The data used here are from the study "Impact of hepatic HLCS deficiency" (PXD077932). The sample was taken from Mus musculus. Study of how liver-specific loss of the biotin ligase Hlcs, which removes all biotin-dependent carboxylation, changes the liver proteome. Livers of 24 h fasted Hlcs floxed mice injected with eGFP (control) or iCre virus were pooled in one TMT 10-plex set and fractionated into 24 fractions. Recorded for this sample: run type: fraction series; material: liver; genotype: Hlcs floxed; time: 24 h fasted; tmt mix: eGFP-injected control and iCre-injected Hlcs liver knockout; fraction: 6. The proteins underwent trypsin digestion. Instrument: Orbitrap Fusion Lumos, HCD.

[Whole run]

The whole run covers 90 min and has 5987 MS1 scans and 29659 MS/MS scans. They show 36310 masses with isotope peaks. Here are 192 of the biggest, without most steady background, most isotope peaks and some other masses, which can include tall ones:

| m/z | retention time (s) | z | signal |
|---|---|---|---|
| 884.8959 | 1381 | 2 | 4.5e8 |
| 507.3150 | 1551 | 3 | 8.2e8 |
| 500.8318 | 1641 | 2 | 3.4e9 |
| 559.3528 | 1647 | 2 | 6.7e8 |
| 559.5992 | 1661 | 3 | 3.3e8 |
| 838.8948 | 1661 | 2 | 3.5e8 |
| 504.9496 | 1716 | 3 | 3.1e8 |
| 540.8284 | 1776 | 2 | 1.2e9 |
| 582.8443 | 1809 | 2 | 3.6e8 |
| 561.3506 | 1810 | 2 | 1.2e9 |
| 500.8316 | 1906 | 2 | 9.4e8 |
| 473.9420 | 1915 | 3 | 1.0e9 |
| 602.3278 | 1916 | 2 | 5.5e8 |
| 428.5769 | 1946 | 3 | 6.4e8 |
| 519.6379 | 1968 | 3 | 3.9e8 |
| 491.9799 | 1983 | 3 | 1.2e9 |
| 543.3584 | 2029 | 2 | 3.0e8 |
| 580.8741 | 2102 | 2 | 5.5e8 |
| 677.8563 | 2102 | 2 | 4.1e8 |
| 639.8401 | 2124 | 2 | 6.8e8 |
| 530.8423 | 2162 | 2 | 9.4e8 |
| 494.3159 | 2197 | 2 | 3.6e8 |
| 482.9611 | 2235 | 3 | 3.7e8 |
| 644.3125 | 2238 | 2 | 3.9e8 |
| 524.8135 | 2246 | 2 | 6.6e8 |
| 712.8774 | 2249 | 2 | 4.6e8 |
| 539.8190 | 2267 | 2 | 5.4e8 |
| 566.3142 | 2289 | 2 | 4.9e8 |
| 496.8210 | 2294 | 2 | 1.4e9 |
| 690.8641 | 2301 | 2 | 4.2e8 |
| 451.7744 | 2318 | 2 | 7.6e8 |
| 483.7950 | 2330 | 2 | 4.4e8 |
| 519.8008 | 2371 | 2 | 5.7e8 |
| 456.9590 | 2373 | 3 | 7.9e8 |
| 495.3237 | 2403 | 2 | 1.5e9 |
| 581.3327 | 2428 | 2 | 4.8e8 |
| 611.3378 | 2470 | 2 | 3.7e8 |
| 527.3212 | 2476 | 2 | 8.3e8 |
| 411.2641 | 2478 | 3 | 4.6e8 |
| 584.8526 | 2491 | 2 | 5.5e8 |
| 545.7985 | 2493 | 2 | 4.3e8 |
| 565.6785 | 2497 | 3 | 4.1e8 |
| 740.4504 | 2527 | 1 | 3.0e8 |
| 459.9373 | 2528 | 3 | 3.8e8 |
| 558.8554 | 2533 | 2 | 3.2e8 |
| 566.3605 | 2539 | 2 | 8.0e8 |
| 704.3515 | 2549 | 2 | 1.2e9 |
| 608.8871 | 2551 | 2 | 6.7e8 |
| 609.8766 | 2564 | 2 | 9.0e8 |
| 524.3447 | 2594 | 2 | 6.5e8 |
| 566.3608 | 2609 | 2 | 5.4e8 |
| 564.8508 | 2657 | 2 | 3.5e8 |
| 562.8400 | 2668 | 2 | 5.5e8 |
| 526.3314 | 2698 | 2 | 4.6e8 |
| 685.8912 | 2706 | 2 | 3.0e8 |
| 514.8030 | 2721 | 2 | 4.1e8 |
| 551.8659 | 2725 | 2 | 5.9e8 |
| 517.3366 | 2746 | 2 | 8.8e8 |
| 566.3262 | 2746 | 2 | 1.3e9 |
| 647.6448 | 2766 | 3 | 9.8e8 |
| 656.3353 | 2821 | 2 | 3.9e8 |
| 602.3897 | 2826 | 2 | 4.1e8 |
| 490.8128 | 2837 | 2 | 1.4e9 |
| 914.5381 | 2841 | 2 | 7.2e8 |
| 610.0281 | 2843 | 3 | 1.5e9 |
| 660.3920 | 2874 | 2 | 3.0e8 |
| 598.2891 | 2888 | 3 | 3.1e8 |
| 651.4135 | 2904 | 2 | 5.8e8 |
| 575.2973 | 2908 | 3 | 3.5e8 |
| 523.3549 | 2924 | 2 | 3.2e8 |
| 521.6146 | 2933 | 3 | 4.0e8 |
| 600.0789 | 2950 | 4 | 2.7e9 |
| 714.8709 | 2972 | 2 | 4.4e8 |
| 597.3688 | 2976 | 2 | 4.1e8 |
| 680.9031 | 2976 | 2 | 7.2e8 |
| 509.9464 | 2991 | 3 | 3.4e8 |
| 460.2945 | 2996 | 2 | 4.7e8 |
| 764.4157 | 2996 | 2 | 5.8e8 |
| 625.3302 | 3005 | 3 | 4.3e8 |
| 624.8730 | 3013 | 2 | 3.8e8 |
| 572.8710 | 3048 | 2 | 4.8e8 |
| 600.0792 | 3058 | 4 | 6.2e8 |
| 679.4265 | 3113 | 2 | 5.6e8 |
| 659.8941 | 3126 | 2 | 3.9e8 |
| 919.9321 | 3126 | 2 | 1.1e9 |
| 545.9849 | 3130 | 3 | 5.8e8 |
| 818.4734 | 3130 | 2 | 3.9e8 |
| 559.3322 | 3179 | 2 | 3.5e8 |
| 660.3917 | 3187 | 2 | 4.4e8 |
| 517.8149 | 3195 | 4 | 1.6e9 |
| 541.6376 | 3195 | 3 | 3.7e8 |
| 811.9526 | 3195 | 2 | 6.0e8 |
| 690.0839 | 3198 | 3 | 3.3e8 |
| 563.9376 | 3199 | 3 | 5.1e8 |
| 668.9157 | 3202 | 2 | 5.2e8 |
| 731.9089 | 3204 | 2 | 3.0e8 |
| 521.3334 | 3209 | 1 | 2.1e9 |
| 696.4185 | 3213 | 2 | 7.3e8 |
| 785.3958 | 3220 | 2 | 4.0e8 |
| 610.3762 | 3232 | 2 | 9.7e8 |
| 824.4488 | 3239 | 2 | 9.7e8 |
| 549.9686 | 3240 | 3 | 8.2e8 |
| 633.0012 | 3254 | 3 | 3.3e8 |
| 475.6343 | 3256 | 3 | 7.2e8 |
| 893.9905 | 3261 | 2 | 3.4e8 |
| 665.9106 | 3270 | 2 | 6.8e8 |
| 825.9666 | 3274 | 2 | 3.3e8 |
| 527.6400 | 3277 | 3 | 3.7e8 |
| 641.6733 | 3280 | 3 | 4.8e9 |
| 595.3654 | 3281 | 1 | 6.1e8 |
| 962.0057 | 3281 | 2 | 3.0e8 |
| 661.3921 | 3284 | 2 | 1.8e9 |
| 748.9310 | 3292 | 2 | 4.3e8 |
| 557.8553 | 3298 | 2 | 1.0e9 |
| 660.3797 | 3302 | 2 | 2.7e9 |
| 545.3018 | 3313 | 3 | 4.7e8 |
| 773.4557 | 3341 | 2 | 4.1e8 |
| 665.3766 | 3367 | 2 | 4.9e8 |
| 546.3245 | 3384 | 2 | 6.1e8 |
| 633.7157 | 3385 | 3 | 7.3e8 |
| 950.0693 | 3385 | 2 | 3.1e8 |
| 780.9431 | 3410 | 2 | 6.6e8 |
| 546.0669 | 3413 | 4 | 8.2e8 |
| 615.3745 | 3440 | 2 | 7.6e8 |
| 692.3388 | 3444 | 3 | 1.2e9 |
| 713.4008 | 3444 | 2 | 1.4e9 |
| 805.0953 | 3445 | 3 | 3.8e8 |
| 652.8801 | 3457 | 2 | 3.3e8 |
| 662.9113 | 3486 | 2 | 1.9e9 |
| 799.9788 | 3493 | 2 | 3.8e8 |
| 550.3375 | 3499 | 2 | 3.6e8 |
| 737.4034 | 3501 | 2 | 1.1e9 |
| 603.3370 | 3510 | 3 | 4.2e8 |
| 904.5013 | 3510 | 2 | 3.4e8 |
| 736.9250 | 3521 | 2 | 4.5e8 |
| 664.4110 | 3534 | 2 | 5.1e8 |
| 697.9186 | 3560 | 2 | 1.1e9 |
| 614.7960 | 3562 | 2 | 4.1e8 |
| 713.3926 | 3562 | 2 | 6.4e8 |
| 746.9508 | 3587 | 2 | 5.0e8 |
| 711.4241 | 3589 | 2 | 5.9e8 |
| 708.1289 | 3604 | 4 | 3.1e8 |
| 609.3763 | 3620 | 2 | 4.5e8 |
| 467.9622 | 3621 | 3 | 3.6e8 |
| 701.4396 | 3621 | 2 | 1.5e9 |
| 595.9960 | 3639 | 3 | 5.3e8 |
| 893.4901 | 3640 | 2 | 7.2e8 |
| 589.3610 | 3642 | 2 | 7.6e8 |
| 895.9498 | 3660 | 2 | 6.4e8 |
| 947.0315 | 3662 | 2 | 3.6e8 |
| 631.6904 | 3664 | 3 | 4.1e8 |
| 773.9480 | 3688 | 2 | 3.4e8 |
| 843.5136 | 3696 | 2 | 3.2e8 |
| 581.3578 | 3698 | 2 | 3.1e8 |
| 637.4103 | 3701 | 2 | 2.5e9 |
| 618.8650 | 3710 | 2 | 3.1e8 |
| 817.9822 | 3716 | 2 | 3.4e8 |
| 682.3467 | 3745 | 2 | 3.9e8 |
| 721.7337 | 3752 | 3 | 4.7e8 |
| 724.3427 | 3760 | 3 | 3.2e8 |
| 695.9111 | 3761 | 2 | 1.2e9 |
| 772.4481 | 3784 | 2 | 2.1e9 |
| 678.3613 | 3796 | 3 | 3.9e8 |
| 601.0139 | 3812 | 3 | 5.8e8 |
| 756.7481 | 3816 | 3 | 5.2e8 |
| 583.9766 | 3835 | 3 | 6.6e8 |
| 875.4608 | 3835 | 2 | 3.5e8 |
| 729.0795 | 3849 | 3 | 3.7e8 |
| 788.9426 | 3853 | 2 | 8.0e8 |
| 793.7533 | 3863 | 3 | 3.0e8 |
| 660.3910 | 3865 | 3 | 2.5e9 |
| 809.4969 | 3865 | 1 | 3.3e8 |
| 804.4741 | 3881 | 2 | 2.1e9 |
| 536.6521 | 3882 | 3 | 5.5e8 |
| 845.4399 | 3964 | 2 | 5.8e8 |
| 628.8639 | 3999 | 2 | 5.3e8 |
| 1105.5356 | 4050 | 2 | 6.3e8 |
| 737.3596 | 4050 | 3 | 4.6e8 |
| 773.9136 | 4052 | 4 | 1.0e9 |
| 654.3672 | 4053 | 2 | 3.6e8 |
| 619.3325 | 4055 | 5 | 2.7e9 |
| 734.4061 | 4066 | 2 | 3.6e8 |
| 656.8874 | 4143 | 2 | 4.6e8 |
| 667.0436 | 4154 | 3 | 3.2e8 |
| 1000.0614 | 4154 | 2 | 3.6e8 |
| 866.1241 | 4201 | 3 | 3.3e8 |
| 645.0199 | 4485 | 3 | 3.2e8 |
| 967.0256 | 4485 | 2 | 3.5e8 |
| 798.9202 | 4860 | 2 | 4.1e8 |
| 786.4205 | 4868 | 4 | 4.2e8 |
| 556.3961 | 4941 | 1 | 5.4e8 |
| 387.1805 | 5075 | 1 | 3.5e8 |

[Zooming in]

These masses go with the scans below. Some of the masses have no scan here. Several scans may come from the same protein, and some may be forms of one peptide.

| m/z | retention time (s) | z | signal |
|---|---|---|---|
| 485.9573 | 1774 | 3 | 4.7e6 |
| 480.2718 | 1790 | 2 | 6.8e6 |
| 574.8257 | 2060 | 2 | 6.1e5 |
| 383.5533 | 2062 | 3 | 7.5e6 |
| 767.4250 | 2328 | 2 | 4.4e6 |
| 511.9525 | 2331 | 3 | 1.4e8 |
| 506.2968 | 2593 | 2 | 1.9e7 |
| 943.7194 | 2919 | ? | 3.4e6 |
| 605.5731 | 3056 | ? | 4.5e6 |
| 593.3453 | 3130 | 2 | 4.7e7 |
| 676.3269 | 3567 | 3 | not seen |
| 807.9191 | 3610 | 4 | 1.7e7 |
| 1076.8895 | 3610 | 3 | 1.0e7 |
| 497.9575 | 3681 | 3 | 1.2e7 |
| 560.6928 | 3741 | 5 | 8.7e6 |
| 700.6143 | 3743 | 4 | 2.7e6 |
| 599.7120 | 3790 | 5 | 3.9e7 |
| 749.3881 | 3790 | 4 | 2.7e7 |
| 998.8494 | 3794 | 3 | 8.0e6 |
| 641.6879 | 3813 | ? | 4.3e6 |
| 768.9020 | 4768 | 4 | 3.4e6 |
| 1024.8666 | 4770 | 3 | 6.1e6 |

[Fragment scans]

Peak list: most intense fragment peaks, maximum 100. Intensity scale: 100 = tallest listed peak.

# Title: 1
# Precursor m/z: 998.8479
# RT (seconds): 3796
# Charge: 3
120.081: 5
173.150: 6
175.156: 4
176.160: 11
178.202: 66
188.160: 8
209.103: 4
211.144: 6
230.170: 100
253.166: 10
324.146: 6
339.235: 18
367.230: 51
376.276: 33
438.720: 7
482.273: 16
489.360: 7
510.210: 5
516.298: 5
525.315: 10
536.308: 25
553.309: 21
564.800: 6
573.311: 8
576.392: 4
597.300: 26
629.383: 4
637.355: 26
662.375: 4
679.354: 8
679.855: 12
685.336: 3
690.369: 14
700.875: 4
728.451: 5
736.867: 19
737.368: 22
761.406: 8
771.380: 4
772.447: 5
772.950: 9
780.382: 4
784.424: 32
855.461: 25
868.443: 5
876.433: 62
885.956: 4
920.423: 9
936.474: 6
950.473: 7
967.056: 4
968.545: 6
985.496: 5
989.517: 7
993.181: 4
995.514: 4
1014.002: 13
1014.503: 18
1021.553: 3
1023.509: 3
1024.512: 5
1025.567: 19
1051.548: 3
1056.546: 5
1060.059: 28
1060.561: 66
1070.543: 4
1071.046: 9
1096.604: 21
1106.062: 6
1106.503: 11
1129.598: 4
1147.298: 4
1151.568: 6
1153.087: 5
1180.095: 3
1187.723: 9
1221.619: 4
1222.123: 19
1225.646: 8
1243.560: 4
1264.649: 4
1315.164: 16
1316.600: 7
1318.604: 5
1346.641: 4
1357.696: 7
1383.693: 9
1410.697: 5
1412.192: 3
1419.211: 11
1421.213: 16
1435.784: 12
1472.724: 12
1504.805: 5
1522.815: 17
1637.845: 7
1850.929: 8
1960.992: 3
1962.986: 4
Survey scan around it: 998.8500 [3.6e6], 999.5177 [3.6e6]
Peptide candidates: {"(tmt)-HWHADLRPDDSPLEAGLAFTC(cam)K(tmt)": "very strong"}
From: Sarcosine dehydrogenase, mitochondrial (Sardh, Q99LB7)
Labelled peaks: 120.081 is imm. F; 209.103 is HA internal; 211.144 is PL internal; 230.170 is intact tag; 324.146 is WH internal; 339.235 is a(1)+; 367.230 is b(1)+; 376.276 is y(1)+; 438.720 is b(5)++; 482.273 is DLRP internal; 510.210 is WHAD internal; 525.315 is a(2)+; 536.308 is y(2)+; 553.309 is b(2)+; 564.800 is b(7)-NH3++; 573.311 is b(7)++; 637.355 is y(3)+; 662.375 is a(3)+; 679.354 is b(9)++; 679.855 is b(9)++ M+1; 690.369 is b(3)+; 736.867 is b(10)++; 737.368 is b(10)++ M+1; 761.406 is b(4)+; 771.380 is b(11)-H2O++; 780.382 is b(11)++; 784.424 is y(4)+; 855.461 is y(5)+; 876.433 is b(5)+; 968.545 is y(6)+; 985.496 is b(15)++; 989.517 is b(6)+; 993.181 is prec-NH3+++; 1014.002 is b(16)++; 1014.503 is b(16)++ M+1; 1025.567 is y(7)+; 1051.548 is y(17)-NH3++; 1060.059 is y(17)++; 1060.561 is y(17)++ M+1; 1070.543 is b(17)++; 1071.046 is b(17)++ M+1; 1096.604 is y(8)+; 1106.062 is b(18)++; 1153.087 is y(19)++; 1221.619 is y(20)++; 1225.646 is y(9)+; 1357.696 is b(9)+; 1435.784 is y(11)+; 1472.724 is b(10)+; 1504.805 is y(12)-H2O+; 1522.815 is y(12)+; 1637.845 is y(13)+

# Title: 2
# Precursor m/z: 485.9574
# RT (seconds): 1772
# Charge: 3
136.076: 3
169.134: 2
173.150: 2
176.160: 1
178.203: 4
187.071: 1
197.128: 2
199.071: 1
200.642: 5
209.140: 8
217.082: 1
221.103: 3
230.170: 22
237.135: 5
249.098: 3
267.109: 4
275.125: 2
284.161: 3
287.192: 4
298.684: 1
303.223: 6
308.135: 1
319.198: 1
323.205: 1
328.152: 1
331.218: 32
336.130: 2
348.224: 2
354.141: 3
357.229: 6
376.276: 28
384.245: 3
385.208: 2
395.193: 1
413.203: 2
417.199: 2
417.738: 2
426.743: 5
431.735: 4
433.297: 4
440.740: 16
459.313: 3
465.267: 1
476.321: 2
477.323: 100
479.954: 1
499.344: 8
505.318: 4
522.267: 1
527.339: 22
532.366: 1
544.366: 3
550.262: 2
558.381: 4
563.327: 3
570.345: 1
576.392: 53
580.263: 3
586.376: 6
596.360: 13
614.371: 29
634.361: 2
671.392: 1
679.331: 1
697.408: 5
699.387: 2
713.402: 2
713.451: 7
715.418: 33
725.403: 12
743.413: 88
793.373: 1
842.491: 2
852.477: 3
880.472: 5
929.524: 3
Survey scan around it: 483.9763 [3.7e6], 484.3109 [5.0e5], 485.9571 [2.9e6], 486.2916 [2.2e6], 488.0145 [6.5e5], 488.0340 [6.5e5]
Peptide candidates: {"(tmt)-TPVSEHVTK(tmt)": "very strong"}
From: Albumin (Alb, P07724)
Labelled peaks: 169.134 is PV-CO internal; 197.128 is PV internal; 199.071 is SE-H2O internal; 209.140 is HV-CO internal; 217.082 is SE internal; 230.170 is intact tag; 237.135 is HV internal; 249.098 is EH-H2O internal; 267.109 is EH internal; 284.161 is PVS internal; 303.223 is a(1)+; 331.218 is b(1)+; 336.130 is SEH-H2O internal; 348.224 is y(4)-H2O++; 354.141 is SEH internal; 357.229 is y(4)++; 376.276 is y(1)+; 413.203 is PVSE internal; 431.735 is b(6)-H2O++; 440.740 is b(6)++; 459.313 is y(2)-H2O+; 465.267 is y(6)++; 477.323 is y(2)+; 479.954 is prec-H2O+++; 499.344 is a(3)+; 527.339 is b(3)+; 550.262 is PVSEH internal; 558.381 is y(3)-H2O+; 563.327 is y(8)++; 576.392 is y(3)+; 586.376 is a(4)+; 596.360 is b(4)-H2O+; 614.371 is b(4)+; 713.451 is y(4)+; 715.418 is a(5)+; 725.403 is b(5)-H2O+; 743.413 is b(5)+; 842.491 is y(5)+; 852.477 is a(6)+; 880.472 is b(6)+; 929.524 is y(6)+

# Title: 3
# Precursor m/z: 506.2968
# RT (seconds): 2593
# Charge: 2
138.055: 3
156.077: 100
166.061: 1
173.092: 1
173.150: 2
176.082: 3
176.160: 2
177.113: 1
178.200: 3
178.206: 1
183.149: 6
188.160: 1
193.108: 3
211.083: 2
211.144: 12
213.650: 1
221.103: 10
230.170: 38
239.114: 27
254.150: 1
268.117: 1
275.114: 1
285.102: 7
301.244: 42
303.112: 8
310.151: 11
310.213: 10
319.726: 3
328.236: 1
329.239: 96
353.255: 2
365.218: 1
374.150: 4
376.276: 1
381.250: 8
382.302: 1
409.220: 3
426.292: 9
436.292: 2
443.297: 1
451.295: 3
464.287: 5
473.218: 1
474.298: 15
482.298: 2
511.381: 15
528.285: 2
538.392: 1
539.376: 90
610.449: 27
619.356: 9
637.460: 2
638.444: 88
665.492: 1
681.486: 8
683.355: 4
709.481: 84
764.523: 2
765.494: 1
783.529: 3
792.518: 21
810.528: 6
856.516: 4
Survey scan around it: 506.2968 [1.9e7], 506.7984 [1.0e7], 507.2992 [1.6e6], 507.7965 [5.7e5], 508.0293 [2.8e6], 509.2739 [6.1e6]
Peptide candidates: {"(tmt)-VPLVAM(ox)H": "very strong"}
From: Sarcosine dehydrogenase, mitochondrial (Sardh, Q99LB7)
Labelled peaks: 156.077 is y(1)+; 183.149 is PL-CO internal; 211.144 is PL internal; 230.170 is intact tag; 239.114 is y(2)-CH4SO+; 285.102 is y(2)-H2O+; 301.244 is a(1)+; 303.112 is y(2)+; 310.151 is y(3)-CH4SO+; 310.213 is PLV internal; 329.239 is b(1)+; 374.150 is y(3)+; 381.250 is PLVA internal; 409.220 is y(4)-CH4SO+; 426.292 is b(2)+; 473.218 is y(4)+; 474.298 is prec-CH4SO++; 511.381 is a(3)+; 528.285 is PLVAM(ox) internal; 539.376 is b(3)+; 610.449 is a(4)+; 619.356 is y(6)-CH4SO+; 638.444 is b(4)+; 681.486 is a(5)+; 683.355 is y(6)+; 709.481 is b(5)+; 792.518 is b(6)-CH4SO+; 856.516 is b(6)+

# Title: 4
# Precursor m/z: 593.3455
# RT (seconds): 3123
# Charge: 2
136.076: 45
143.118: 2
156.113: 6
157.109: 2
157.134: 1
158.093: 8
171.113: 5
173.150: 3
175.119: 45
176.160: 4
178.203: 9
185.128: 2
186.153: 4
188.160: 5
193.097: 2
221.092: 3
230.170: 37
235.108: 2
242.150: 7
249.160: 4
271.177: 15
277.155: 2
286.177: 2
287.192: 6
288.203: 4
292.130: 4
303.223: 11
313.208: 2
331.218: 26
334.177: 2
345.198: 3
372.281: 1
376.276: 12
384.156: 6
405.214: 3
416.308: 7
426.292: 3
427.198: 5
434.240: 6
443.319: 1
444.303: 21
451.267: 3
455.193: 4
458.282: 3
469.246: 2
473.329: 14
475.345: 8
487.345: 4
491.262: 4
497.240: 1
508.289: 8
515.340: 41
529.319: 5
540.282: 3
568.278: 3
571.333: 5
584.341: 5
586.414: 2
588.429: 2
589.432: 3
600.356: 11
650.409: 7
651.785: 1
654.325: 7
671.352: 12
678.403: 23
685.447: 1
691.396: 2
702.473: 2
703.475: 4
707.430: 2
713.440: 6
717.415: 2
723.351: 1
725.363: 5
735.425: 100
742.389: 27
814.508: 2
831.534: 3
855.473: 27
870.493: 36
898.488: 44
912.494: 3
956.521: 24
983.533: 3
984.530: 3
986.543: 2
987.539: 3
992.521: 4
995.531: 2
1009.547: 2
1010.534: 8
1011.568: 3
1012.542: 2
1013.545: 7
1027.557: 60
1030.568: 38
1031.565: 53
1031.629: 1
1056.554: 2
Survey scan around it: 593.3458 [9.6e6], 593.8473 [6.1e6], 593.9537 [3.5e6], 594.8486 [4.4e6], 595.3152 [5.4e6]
Peptide candidates: {"(tmt)-TIAYGYIR": "very strong"}
From: Sarcosine dehydrogenase, mitochondrial (Sardh, Q99LB7)
Labelled peaks: 136.076 is imm. Y; 157.109 is y(1)-H2O+; 157.134 is IA-CO internal; 158.093 is y(1)-NH3+; 175.119 is y(1)+; 185.128 is IA internal; 193.097 is YG-CO internal; 221.092 is YG internal; 230.170 is intact tag; 235.108 is AY internal; 249.160 is YI-CO internal; 271.177 is y(2)-NH3+; 277.155 is YI internal; 288.203 is y(2)+; 292.130 is AYG internal; 303.223 is a(1)+; 331.218 is b(1)+; 334.177 is GYI internal; 384.156 is YGY internal; 405.214 is IAYG internal; 416.308 is a(2)+; 426.292 is b(2)-H2O+; 434.240 is y(3)-NH3+; 444.303 is b(2)+; 451.267 is y(3)+; 455.193 is AYGY internal; 487.345 is a(3)+; 491.262 is y(4)-NH3+; 497.240 is YGYI internal; 508.289 is y(4)+; 515.340 is b(3)+; 584.341 is prec-H2O++; 650.409 is a(4)+; 654.325 is y(5)-NH3+; 671.352 is y(5)+; 678.403 is b(4)+; 707.430 is a(5)+; 717.415 is b(5)-H2O+; 725.363 is y(6)-NH3+; 735.425 is b(5)+; 742.389 is y(6)+; 855.473 is y(7)+; 870.493 is a(6)+; 898.488 is b(6)+; 1011.568 is b(7)+

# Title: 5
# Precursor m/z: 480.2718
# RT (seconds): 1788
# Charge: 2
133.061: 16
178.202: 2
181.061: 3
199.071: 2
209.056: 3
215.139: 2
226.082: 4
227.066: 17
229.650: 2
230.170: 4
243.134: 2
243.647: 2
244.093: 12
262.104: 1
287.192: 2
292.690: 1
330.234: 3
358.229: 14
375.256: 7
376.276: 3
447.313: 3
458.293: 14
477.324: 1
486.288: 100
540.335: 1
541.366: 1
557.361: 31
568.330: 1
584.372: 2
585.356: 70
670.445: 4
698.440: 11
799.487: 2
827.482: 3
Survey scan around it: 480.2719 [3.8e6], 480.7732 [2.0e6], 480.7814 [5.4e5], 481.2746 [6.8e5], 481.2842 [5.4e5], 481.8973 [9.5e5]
Peptide candidates: {"(tmt)-GAQVIEN": "very strong"}
From: Sarcosine dehydrogenase, mitochondrial (Sardh, Q99LB7)
Labelled peaks: 133.061 is y(1)+; 215.139 is IE-CO internal; 230.170 is intact tag; 243.134 is IE internal; 244.093 is y(2)-H2O+; 262.104 is y(2)+; 287.192 is b(1)+; 330.234 is a(2)+; 358.229 is b(2)+; 458.293 is a(3)+; 486.288 is b(3)+; 557.361 is a(4)+; 568.330 is b(4)-NH3+; 585.356 is b(4)+; 670.445 is a(5)+; 698.440 is b(5)+; 799.487 is a(6)+; 827.482 is b(6)+

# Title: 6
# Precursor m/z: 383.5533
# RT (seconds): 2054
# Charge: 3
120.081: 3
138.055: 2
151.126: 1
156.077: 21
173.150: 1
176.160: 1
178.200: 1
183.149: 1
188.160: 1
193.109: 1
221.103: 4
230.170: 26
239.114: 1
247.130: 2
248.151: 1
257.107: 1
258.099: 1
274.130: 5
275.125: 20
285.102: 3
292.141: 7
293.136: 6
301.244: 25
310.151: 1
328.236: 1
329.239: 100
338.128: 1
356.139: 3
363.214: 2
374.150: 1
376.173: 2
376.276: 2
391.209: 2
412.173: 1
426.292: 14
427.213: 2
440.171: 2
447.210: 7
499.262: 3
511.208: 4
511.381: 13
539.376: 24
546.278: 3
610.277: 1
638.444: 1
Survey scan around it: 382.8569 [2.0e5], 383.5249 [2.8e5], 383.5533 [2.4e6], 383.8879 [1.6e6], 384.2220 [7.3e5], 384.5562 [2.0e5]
Relative to scan 3, the neutral mass is about 137.06 Da heavier. Recurring here: that scan's b(1)+, b(2)+, b(3)+, b(4)+ and y(1)+. Shifted by that mass: scan 3's y(2)+ to 440.171 (y(3)+ here), y(3)+ to 511.208 (y(4)+ here), y(4)+ to 610.277 (y(5)+ here).
Peptide candidates: {"(tmt)-VPLVAM(ox)HH": "very strong"}
From: Sarcosine dehydrogenase, mitochondrial (Sardh, Q99LB7)
Labelled peaks: 156.077 is y(1)+; 230.170 is intact tag; 257.107 is M(ox)H-CO internal; 275.125 is y(2)-H2O+; 285.102 is M(ox)H internal; 293.136 is y(2)+; 301.244 is a(1)+; 329.239 is b(1)+; 356.139 is AM(ox)H internal; 376.173 is y(3)-CH4SO+; 426.292 is b(2)+; 440.171 is y(3)+; 447.210 is y(4)-CH4SO+; 511.208 is y(4)+; 511.381 is a(3)+; 539.376 is b(3)+; 546.278 is y(5)-CH4SO+; 610.277 is y(5)+; 638.444 is b(4)+

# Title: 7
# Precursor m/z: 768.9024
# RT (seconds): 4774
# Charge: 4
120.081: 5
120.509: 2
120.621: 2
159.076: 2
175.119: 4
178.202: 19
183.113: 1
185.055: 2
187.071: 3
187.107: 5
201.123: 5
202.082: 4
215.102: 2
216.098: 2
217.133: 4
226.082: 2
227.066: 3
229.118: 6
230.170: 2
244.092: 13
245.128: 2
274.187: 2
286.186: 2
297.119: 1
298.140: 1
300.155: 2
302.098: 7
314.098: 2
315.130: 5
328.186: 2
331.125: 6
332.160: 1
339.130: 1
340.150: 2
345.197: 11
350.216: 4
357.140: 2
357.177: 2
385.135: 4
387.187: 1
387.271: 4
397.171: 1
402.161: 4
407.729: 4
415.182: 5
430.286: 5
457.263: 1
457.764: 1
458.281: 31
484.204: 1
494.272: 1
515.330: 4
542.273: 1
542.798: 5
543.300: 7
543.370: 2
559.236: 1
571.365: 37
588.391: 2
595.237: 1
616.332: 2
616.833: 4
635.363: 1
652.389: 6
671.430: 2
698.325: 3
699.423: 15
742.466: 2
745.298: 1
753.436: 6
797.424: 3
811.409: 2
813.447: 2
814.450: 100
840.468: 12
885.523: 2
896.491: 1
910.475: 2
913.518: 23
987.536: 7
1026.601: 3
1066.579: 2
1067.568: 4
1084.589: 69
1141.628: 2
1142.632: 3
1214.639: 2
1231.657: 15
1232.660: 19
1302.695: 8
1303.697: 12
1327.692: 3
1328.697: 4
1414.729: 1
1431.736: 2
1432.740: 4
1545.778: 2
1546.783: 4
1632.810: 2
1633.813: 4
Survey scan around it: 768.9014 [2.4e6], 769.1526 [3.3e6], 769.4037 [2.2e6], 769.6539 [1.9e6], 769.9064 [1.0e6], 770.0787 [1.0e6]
Peptide candidates: {"(tmt)-DILQDVLDADLSNEAFPFSTHQLVR": "very strong"}
From: Sarcosine dehydrogenase, mitochondrial (Sardh, Q99LB7)
Labelled peaks: 120.081 is imm. F; 159.076 is DA-CO internal; 175.119 is y(1)+; 183.113 is LS-H2O internal; 187.071 is DA internal; 187.107 is DV-CO internal; 201.123 is LS internal; 202.082 is SN internal; 215.102 is DV internal; 216.098 is QD-CO internal; 217.133 is FP-CO internal; 229.118 is LD internal; 230.170 is intact tag; 244.092 is QD internal; 245.128 is FP internal; 274.187 is y(2)+; 297.119 is NEA-H2O internal; 300.155 is LDA internal; 302.098 is DAD internal; 315.130 is NEA internal; 328.186 is DVL internal; 331.125 is SNE internal; 332.160 is PFS internal; 345.197 is b(1)+; 357.177 is LQD internal; 387.187 is ADLS internal; 387.271 is y(3)+; 402.161 is SNEA internal; 415.182 is LDAD internal; 430.286 is a(2)+; 458.281 is b(2)+; 494.272 is y(8)++; 515.330 is y(4)+; 542.798 is y(9)++; 543.370 is a(3)+; 571.365 is b(3)+; 616.332 is y(10)++; 635.363 is y(5)-NH3+; 652.389 is y(5)+; 671.430 is a(4)+; 698.325 is PFSTHQ internal; 699.423 is b(4)+; 753.436 is y(6)+; 797.424 is b(5)-NH3+; 814.450 is b(5)+; 840.468 is y(7)+; 885.523 is a(6)+; 896.491 is b(6)-NH3+; 913.518 is b(6)+; 987.536 is y(8)+; 1026.601 is b(7)+; 1066.579 is y(9)-H2O+; 1067.568 is y(9)-NH3+; 1084.589 is y(9)+; 1141.628 is b(8)+; 1142.632 is b(8)+ M+1; 1214.639 is y(10)-NH3+; 1231.657 is y(10)+; 1232.660 is y(10)+ M+1; 1302.695 is y(11)+; 1303.697 is y(11)+ M+1; 1327.692 is b(10)+; 1328.697 is b(10)+ M+1; 1431.736 is y(12)+; 1545.778 is y(13)+; 1632.810 is y(14)+

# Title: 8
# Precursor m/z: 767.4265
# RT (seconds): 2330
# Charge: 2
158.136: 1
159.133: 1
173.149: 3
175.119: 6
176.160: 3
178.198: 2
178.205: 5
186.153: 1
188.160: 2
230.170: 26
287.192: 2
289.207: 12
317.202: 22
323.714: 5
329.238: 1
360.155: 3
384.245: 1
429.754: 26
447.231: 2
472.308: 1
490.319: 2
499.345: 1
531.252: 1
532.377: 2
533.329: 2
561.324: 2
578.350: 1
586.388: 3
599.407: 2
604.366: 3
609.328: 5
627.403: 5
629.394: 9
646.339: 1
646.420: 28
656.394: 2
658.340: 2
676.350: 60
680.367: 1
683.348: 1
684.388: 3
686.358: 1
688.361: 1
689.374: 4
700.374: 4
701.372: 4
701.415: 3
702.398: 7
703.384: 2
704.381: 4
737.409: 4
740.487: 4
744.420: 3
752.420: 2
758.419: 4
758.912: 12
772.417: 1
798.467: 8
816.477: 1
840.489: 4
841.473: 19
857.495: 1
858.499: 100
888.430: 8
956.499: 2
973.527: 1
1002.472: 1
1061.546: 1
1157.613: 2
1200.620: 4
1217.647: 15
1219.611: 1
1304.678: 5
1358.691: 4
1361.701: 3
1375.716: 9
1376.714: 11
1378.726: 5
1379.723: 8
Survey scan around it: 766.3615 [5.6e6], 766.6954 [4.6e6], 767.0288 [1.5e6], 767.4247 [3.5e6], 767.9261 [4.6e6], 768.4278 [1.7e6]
Peptide candidates: {"(tmt)-SPFDPDNK(tmt)R": "very strong"}
From: Sarcosine dehydrogenase, mitochondrial (Sardh, Q99LB7)
Labelled peaks: 175.119 is y(1)+; 230.170 is intact tag; 289.207 is a(1)+; 317.202 is b(1)+; 360.155 is PFD internal; 429.754 is y(5)++; 472.308 is NK(tmt) internal; 532.377 is y(2)+; 533.329 is a(3)+; 561.324 is b(3)+; 609.328 is y(8)++; 629.394 is y(3)-NH3+; 646.420 is y(3)+; 658.340 is b(4)-H2O+; 676.350 is b(4)+; 680.367 is b(8)++; 684.388 is PDNK(tmt) internal; 744.420 is y(4)-NH3+; 758.419 is prec-H2O++; 758.912 is prec-NH3++; 840.489 is y(5)-H2O+; 841.473 is y(5)-NH3+; 858.499 is y(5)+; 888.430 is b(6)+; 956.499 is y(6)-NH3+; 973.527 is y(6)+; 1002.472 is b(7)+; 1200.620 is y(8)-NH3+; 1217.647 is y(8)+

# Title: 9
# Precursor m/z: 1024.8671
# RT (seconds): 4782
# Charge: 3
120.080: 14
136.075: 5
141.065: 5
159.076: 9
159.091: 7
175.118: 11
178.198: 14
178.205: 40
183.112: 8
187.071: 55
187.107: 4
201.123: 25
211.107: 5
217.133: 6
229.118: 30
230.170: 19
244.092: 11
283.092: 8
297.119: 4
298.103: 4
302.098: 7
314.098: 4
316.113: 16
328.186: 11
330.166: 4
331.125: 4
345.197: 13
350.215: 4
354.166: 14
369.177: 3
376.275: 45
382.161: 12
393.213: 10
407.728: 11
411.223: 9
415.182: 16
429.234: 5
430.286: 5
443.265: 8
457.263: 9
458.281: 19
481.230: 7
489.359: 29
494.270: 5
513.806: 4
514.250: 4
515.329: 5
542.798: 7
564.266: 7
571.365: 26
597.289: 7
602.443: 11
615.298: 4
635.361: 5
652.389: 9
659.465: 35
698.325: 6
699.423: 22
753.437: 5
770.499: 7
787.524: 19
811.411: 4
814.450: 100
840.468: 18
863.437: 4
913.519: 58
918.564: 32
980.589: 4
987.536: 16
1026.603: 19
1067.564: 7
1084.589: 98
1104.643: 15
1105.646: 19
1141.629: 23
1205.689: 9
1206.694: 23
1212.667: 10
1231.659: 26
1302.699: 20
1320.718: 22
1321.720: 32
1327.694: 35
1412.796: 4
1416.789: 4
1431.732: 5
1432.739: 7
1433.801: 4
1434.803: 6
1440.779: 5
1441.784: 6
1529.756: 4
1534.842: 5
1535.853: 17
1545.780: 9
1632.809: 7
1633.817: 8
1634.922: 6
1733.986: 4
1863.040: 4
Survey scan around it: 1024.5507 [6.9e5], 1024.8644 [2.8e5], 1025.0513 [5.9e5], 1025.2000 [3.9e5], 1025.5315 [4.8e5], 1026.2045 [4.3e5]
The same neutral mass as scan 7, at another charge and at about the same time. Recurring here: scan 7's y(8)++, y(9)+, y(9)++, y(10)+, y(11)+, y(12)+, y(13)+ and y(14)+.
Peptide candidates: {"(tmt)-DILQDVLDADLSNEAFPFSTHQLVR": "very strong"}
From: Sarcosine dehydrogenase, mitochondrial (Sardh, Q99LB7)
Labelled peaks: 120.080 is imm. F; 159.076 is DA-CO internal; 175.118 is y(1)+; 183.112 is LS-H2O internal; 187.071 is DA internal; 201.123 is LS internal; 229.118 is LD internal; 230.170 is intact tag; 244.092 is QD internal; 302.098 is DAD internal; 328.186 is DVL internal; 331.125 is SNE internal; 345.197 is b(1)+; 415.182 is LDAD internal; 430.286 is a(2)+; 458.281 is b(2)+; 494.270 is y(8)++; 515.329 is y(4)+; 542.798 is y(9)++; 571.365 is b(3)+; 635.361 is y(5)-NH3+; 652.389 is y(5)+; 698.325 is PFSTHQ internal; 699.423 is b(4)+; 753.437 is y(6)+; 814.450 is b(5)+; 840.468 is y(7)+; 913.519 is b(6)+; 987.536 is y(8)+; 1026.603 is b(7)+; 1067.564 is y(9)-NH3+; 1084.589 is y(9)+; 1141.629 is b(8)+; 1212.667 is b(9)+; 1231.659 is y(10)+; 1302.699 is y(11)+; 1327.694 is b(10)+; 1431.732 is y(12)+; 1432.739 is y(12)+ M+1; 1440.779 is b(11)+; 1441.784 is b(11)+ M+1; 1545.780 is y(13)+; 1632.809 is y(14)+; 1633.817 is y(14)+ M+1

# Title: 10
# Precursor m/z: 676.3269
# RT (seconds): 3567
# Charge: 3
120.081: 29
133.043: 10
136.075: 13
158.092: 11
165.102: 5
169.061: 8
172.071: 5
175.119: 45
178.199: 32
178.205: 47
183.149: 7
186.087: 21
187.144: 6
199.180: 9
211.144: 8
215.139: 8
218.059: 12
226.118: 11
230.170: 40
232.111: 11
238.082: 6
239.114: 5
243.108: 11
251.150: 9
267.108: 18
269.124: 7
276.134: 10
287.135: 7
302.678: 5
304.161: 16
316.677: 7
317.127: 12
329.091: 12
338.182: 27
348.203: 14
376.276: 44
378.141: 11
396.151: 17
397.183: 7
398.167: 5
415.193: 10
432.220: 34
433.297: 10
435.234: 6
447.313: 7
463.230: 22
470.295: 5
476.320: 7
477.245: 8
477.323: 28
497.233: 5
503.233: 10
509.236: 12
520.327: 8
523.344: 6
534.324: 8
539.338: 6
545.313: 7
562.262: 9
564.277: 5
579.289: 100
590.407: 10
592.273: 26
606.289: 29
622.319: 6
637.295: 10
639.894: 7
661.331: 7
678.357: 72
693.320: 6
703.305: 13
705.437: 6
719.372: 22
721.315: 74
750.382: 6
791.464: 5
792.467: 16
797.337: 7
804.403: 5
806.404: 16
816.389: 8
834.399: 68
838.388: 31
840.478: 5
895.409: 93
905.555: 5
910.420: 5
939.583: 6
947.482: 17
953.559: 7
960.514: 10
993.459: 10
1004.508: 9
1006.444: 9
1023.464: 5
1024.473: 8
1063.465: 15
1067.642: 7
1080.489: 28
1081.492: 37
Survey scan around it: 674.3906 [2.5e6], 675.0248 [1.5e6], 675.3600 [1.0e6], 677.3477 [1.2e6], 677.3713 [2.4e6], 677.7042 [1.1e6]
Peptide candidates: {"DPLHEELLGQGC(cam)VFQER": "very strong"}
From: Sarcosine dehydrogenase, mitochondrial (Sardh, Q99LB7)
Labelled peaks: 120.081 is imm. F; 133.043 is imm. C(cam); 158.092 is y(1)-NH3+; 175.119 is y(1)+; 183.149 is PL-CO internal; 186.087 is GQ internal; 211.144 is PL internal; 218.059 is GC(cam) internal; 239.114 is HE-CO internal; 243.108 is GQG internal; 251.150 is LH internal; 267.108 is HE internal; 276.134 is FQ internal; 287.135 is y(2)-NH3+; 304.161 is y(2)+; 317.127 is GC(cam)V internal; 348.203 is PLH internal; 378.141 is HEE-H2O internal; 396.151 is HEE internal; 415.193 is y(3)-NH3+; 432.220 is y(3)+; 435.234 is a(4)+; 463.230 is b(4)+; 477.245 is PLHE internal; 503.233 is y(8)-H2O++; 509.236 is LHEE internal; 562.262 is y(4)-NH3+; 564.277 is a(5)+; 579.289 is y(4)+; 592.273 is b(5)+; 606.289 is PLHEE internal; 661.331 is y(5)-NH3+; 678.357 is y(5)+; 693.320 is a(6)+; 703.305 is b(6)-H2O+; 719.372 is PLHEEL internal; 721.315 is b(6)+; 806.404 is a(7)+; 816.389 is b(7)-H2O+; 834.399 is b(7)+; 838.388 is y(6)+; 895.409 is y(7)+; 947.482 is b(8)+; 1004.508 is b(9)+; 1006.444 is y(8)-NH3+; 1023.464 is y(8)+; 1063.465 is y(9)-NH3+; 1080.489 is y(9)+; 1081.492 is y(9)+ M+1

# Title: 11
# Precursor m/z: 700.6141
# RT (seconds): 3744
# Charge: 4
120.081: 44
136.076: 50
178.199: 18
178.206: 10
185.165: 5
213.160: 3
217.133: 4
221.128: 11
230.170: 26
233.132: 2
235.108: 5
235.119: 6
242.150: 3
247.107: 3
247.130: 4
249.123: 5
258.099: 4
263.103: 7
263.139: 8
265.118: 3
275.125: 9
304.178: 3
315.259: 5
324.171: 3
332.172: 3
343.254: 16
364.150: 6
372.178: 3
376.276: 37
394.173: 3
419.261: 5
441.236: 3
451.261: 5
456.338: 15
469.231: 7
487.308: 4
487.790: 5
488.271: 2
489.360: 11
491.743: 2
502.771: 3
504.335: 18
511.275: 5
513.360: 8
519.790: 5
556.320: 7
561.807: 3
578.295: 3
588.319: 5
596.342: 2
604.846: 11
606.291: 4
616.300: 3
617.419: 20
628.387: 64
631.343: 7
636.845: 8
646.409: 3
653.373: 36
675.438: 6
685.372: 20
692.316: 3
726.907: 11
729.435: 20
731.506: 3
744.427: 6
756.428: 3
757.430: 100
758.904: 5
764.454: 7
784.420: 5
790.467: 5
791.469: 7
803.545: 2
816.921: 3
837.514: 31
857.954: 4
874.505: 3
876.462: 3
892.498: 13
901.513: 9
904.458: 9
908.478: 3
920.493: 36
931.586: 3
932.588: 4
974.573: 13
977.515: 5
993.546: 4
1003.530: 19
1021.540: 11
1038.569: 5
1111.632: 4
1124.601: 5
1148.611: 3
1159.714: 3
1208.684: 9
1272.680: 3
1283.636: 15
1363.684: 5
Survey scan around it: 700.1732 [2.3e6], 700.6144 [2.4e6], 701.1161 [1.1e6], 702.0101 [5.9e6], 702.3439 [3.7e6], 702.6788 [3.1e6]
Peptide candidates: {"(tmt)-LLGDEYTFDFPPHHHM(ox)IQK(tmt)": "very strong"}
From: Sarcosine dehydrogenase, mitochondrial (Sardh, Q99LB7)
Labelled peaks: 120.081 is imm. F; 136.076 is imm. Y; 221.128 is TF-CO internal; 230.170 is intact tag; 235.108 is FD-CO internal; 235.119 is PH internal; 242.150 is IQ internal; 247.107 is YT-H2O internal; 247.130 is HH-CO internal; 249.123 is TF internal; 263.103 is FD internal; 265.118 is YT internal; 275.125 is HH internal; 315.259 is a(1)+; 332.172 is PPH internal; 343.254 is b(1)+; 364.150 is TFD internal; 372.178 is PHH internal; 376.276 is y(1)+; 419.261 is y(5)-CH4SO++; 451.261 is y(5)++; 456.338 is b(2)+; 469.231 is PPHH internal; 487.308 is y(2)-NH3+; 487.790 is y(6)-CH4SO++; 504.335 is y(2)+; 511.275 is y(6)-NH3++; 513.360 is b(3)+; 519.790 is y(6)++; 556.320 is y(7)-CH4SO++; 588.319 is y(7)++; 604.846 is y(8)-CH4SO++; 606.291 is PPHHH internal; 617.419 is y(3)+; 628.387 is b(4)+; 636.845 is y(8)++; 653.373 is y(9)-CH4SO++; 685.372 is y(9)++; 726.907 is y(10)-CH4SO++; 729.435 is a(5)+; 757.430 is b(5)+; 758.904 is y(10)++; 764.454 is y(4)+; 837.514 is y(5)-CH4SO+; 892.498 is a(6)+; 901.513 is y(5)+; 920.493 is b(6)+; 974.573 is y(6)-CH4SO+; 993.546 is a(7)+; 1003.530 is b(7)-H2O+; 1021.540 is b(7)+; 1038.569 is y(6)+; 1111.632 is y(7)-CH4SO+; 1208.684 is y(8)-CH4SO+; 1272.680 is y(8)+; 1283.636 is b(9)+

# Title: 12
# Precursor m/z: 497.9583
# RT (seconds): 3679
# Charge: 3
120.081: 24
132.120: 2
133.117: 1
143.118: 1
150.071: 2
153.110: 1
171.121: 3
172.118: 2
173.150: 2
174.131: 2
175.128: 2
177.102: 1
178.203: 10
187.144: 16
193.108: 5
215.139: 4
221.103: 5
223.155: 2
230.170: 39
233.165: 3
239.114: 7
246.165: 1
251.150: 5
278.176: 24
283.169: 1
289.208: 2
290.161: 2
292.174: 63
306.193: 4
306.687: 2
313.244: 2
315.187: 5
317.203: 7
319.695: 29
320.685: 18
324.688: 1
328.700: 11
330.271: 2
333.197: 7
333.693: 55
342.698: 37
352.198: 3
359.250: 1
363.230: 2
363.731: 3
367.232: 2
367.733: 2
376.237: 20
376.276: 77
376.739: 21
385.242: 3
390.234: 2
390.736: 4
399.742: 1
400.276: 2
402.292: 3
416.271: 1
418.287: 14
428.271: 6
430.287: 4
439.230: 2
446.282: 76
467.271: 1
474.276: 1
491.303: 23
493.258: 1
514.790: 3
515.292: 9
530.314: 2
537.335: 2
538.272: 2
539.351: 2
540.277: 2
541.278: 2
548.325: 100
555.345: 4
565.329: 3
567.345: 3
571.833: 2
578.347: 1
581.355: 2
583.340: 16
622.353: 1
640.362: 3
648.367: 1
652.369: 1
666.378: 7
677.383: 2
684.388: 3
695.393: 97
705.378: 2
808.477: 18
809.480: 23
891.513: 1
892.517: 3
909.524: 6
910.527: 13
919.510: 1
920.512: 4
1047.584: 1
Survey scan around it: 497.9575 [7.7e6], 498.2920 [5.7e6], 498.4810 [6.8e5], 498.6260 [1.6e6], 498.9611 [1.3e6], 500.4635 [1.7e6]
Peptide candidates: not identified

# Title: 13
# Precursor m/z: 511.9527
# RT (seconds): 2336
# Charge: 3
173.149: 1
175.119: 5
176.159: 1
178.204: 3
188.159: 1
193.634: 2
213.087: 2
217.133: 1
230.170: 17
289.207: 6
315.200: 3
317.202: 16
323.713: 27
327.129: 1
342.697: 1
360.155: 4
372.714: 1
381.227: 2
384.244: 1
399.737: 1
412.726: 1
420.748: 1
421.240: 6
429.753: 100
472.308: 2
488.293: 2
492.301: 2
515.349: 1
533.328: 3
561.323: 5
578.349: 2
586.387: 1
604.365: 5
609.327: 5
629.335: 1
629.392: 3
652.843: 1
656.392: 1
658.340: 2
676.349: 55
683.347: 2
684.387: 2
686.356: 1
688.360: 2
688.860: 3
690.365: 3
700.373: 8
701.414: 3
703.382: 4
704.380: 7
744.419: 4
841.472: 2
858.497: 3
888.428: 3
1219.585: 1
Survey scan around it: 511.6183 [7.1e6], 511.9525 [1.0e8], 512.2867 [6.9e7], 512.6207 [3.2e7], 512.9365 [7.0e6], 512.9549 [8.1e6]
The same neutral mass as scan 8, in a different charge state and at about the same time. The peaks in common include that scan's b(1)+, b(3)+, b(4)+, b(6)+, y(1)+, y(5)+, y(5)++ and y(8)++.
Peptide candidates: {"(tmt)-SPFDPDNK(tmt)R": "very strong"}
From: Sarcosine dehydrogenase, mitochondrial (Sardh, Q99LB7)
Labelled peaks: 175.119 is y(1)+; 213.087 is DP internal; 230.170 is intact tag; 289.207 is a(1)+; 315.200 is y(3)-NH3++; 317.202 is b(1)+; 323.713 is y(3)++; 327.129 is PDN internal; 360.155 is PFD internal; 372.714 is y(4)-NH3++; 381.227 is y(4)++; 420.748 is y(5)-H2O++; 421.240 is y(5)-NH3++; 429.753 is y(5)++; 472.308 is NK(tmt) internal; 515.349 is y(2)-NH3+; 533.328 is a(3)+; 561.323 is b(3)+; 609.327 is y(8)++; 629.392 is y(3)-NH3+; 658.340 is b(4)-H2O+; 676.349 is b(4)+; 684.387 is PDNK(tmt) internal; 744.419 is y(4)-NH3+; 841.472 is y(5)-NH3+; 858.497 is y(5)+; 888.428 is b(6)+

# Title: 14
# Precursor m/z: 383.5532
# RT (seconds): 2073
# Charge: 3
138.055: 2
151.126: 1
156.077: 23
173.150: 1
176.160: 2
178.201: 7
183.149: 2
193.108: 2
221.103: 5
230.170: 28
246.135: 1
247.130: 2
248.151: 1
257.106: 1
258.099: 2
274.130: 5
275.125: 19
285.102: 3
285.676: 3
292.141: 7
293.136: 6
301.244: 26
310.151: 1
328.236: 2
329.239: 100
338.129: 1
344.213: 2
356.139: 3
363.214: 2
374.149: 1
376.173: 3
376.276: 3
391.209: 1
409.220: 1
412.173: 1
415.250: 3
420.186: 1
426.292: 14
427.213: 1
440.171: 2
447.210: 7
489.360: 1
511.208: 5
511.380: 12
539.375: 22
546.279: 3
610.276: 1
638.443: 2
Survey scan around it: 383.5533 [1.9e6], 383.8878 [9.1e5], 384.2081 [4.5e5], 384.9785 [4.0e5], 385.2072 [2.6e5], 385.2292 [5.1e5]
Same precursor as scan 6 and at about the same time. The peaks in common include scan 6's b(2)+, b(3)+, b(4)+, y(1)+, y(2)+, y(3)+, y(4)+ and y(5)+.
Peptide candidates: {"(tmt)-VPLVAM(ox)HH": "very strong"}
From: Sarcosine dehydrogenase, mitochondrial (Sardh, Q99LB7)
Labelled peaks: 156.077 is y(1)+; 230.170 is intact tag; 257.106 is M(ox)H-CO internal; 275.125 is y(2)-H2O+; 285.102 is M(ox)H internal; 293.136 is y(2)+; 301.244 is a(1)+; 329.239 is b(1)+; 356.139 is AM(ox)H internal; 376.173 is y(3)-CH4SO+; 426.292 is b(2)+; 440.171 is y(3)+; 447.210 is y(4)-CH4SO+; 511.208 is y(4)+; 511.380 is a(3)+; 539.375 is b(3)+; 546.279 is y(5)-CH4SO+; 610.276 is y(5)+; 638.443 is b(4)+

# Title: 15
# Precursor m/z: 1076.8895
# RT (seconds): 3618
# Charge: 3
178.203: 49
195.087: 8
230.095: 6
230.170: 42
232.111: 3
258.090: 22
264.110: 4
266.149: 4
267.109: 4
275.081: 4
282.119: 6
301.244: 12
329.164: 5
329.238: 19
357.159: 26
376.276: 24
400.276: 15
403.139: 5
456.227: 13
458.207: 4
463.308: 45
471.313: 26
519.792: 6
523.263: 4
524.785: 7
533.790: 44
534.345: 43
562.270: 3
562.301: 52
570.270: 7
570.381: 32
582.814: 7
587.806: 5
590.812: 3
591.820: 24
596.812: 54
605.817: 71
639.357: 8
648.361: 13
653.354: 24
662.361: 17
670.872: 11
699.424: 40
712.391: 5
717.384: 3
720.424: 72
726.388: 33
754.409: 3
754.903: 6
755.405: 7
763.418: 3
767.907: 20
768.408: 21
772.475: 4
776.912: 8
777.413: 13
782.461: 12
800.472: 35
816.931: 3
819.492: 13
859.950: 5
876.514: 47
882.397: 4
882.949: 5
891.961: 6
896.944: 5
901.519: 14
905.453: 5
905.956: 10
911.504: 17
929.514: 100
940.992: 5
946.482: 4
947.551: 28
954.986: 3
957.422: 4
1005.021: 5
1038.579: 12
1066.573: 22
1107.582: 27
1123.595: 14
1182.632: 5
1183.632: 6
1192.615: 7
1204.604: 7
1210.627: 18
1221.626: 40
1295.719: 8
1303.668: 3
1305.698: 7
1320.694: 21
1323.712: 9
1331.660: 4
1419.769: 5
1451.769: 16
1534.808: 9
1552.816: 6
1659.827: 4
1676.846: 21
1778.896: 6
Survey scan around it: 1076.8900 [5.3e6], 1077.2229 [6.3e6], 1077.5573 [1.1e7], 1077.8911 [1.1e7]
Peptide candidates: {"(tmt)-VAAVETEHGSIQTPC(cam)VVNC(cam)AGVWASK(tmt)": "very strong"}
From: Sarcosine dehydrogenase, mitochondrial (Sardh, Q99LB7)
Labelled peaks: 195.087 is HG internal; 230.095 is PC(cam)-CO internal; 230.170 is intact tag; 258.090 is PC(cam) internal; 264.110 is HGS-H2O internal; 267.109 is EH internal; 275.081 is NC(cam) internal; 282.119 is HGS internal; 301.244 is a(1)+; 329.238 is b(1)+; 357.159 is PC(cam)V internal; 376.276 is y(1)+; 400.276 is b(2)+; 403.139 is NC(cam)AG internal; 456.227 is PC(cam)VV internal; 458.207 is TPC(cam)V internal; 463.308 is y(2)+; 471.313 is b(3)+; 524.785 is b(8)-H2O++; 533.790 is b(8)++; 534.345 is y(3)+; 562.301 is b(9)++; 570.270 is PC(cam)VVN internal; 570.381 is b(4)+; 596.812 is b(10)-H2O++; 605.817 is b(10)++; 653.354 is b(11)-H2O++; 662.361 is b(11)++; 699.424 is b(5)+; 717.384 is b(12)-H2O++; 720.424 is y(4)+; 726.388 is b(12)++; 767.907 is b(13)-H2O++; 768.408 is b(13)-H2O++ M+1; 772.475 is a(6)+; 776.912 is b(13)++; 777.413 is b(13)++ M+1; 782.461 is b(6)-H2O+; 800.472 is b(6)+; 816.931 is b(14)-NH3++; 819.492 is y(5)+; 876.514 is y(6)+; 896.944 is b(15)-NH3++; 901.519 is a(7)+; 905.453 is b(15)++; 905.956 is b(15)++ M+1; 911.504 is b(7)-H2O+; 929.514 is b(7)+; 946.482 is b(16)-NH3++; 947.551 is y(7)+; 954.986 is b(16)++; 1038.579 is a(8)+; 1066.573 is b(8)+; 1107.582 is y(8)+; 1123.595 is b(9)+; 1182.632 is a(10)+; 1183.632 is a(10)+ M+1; 1192.615 is b(10)-H2O+; 1204.604 is y(9)-NH3+; 1210.627 is b(10)+; 1221.626 is y(9)+; 1295.719 is a(11)+; 1303.668 is y(10)-NH3+; 1305.698 is b(11)-H2O+; 1320.694 is y(10)+; 1323.712 is b(11)+; 1419.769 is y(11)+; 1451.769 is b(12)+; 1534.808 is b(13)-H2O+; 1552.816 is b(13)+; 1659.827 is y(13)-NH3+; 1676.846 is y(13)+

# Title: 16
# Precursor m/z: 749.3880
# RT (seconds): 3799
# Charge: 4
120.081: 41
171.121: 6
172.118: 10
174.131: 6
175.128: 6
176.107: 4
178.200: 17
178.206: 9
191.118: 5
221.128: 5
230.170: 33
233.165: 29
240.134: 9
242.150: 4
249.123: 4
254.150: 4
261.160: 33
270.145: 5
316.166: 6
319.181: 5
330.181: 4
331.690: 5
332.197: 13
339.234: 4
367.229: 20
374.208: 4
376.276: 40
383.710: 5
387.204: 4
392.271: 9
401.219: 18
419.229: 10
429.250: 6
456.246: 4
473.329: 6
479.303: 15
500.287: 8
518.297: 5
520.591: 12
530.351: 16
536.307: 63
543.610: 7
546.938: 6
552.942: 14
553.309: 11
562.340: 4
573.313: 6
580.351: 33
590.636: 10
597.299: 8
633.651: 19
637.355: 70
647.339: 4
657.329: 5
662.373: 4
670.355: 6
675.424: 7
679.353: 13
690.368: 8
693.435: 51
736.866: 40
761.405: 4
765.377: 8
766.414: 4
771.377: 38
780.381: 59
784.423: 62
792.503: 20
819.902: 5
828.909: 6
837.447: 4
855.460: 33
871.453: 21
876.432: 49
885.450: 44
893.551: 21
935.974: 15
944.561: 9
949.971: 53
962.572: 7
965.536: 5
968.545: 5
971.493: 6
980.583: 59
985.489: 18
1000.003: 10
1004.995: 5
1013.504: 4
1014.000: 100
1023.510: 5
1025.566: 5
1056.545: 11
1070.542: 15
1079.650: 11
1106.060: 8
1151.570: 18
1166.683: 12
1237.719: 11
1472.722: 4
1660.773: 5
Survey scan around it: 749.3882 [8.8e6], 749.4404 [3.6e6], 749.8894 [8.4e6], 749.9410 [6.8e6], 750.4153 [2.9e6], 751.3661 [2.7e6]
Same neutral mass as scan 1, at another charge and at about the same time. The peaks in common include scan 1's b(18)++, y(1)+, y(2)+, y(3)+, y(4)+, y(5)+, y(6)+ and y(7)+.
Peptide candidates: {"(tmt)-HWHADLRPDDSPLEAGLAFTC(cam)K(tmt)": "very strong"}
From: Sarcosine dehydrogenase, mitochondrial (Sardh, Q99LB7)
Labelled peaks: 120.081 is imm. F; 221.128 is FT-CO internal; 230.170 is intact tag; 242.150 is AGL internal; 249.123 is FT internal; 319.181 is y(3)++; 332.197 is LAF internal; 339.234 is a(1)+; 367.229 is b(1)+; 376.276 is y(1)+; 383.710 is y(4)-H2O++; 419.229 is y(5)-H2O++; 518.297 is y(2)-H2O+; 520.591 is b(11)+++; 536.307 is y(2)+; 552.942 is b(12)+++; 553.309 is b(2)+; 573.313 is b(7)++; 590.636 is b(13)+++; 633.651 is b(14)+++; 637.355 is y(3)+; 657.329 is b(15)+++; 662.373 is a(3)+; 679.353 is b(9)++; 690.368 is b(3)+; 736.866 is b(10)++; 761.405 is b(4)+; 766.414 is y(4)-H2O+; 771.377 is b(11)-H2O++; 780.381 is b(11)++; 784.423 is y(4)+; 819.902 is b(12)-H2O++; 828.909 is b(12)++; 837.447 is y(5)-H2O+; 855.460 is y(5)+; 876.432 is b(5)+; 885.450 is b(13)++; 949.971 is b(14)++; 968.545 is y(6)+; 985.489 is b(15)++; 1004.995 is b(16)-H2O++; 1014.000 is b(16)++; 1025.566 is y(7)+; 1070.542 is b(17)++; 1106.060 is b(18)++; 1472.722 is b(10)+

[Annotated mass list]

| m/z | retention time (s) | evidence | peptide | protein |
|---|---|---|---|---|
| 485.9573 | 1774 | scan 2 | (tmt)-TPVSEHVTK(tmt) | Alb |
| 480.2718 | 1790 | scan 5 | (tmt)-GAQVIEN | Sardh |
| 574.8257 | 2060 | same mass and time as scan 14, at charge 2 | (tmt)-VPLVAM(ox)HH | Sardh |
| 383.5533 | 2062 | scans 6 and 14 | (tmt)-VPLVAM(ox)HH | Sardh |
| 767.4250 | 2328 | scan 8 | (tmt)-SPFDPDNK(tmt)R | Sardh |
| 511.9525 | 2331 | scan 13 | (tmt)-SPFDPDNK(tmt)R | Sardh |
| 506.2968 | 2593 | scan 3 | (tmt)-VPLVAM(ox)H | Sardh |
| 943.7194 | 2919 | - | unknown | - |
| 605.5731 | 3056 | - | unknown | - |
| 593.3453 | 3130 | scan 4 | (tmt)-TIAYGYIR | Sardh |
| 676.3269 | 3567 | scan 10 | DPLHEELLGQGC(cam)VFQER | Sardh |
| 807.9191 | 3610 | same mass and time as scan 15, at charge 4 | (tmt)-VAAVETEHGSIQTPC(cam)VVNC(cam)AGVWASK(tmt) | Sardh |
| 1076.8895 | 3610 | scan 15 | (tmt)-VAAVETEHGSIQTPC(cam)VVNC(cam)AGVWASK(tmt) | Sardh |
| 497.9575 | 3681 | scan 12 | unknown | - |
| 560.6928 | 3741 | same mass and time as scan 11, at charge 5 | (tmt)-LLGDEYTFDFPPHHHM(ox)IQK(tmt) | Sardh |
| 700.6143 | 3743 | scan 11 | (tmt)-LLGDEYTFDFPPHHHM(ox)IQK(tmt) | Sardh |
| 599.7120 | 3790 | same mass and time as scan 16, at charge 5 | (tmt)-HWHADLRPDDSPLEAGLAFTC(cam)K(tmt) | Sardh |
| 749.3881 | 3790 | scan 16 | (tmt)-HWHADLRPDDSPLEAGLAFTC(cam)K(tmt) | Sardh |
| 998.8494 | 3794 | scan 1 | (tmt)-HWHADLRPDDSPLEAGLAFTC(cam)K(tmt) | Sardh |
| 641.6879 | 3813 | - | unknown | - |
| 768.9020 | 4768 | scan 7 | (tmt)-DILQDVLDADLSNEAFPFSTHQLVR | Sardh |
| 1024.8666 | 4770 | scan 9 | (tmt)-DILQDVLDADLSNEAFPFSTHQLVR | Sardh |

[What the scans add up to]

- Scans 1, 3, 4, 5, 6, 7, 8, 9, 10, 11, 13, 14, 15 and 16: 10 peptides of Sarcosine dehydrogenase, mitochondrial (Sardh, Q99LB7). These scans cover residues 229-235, 253-278, 287-294, 487-503, 542-560, 693-717, 780-801, 865-872 and 906-914 of its 919 residues.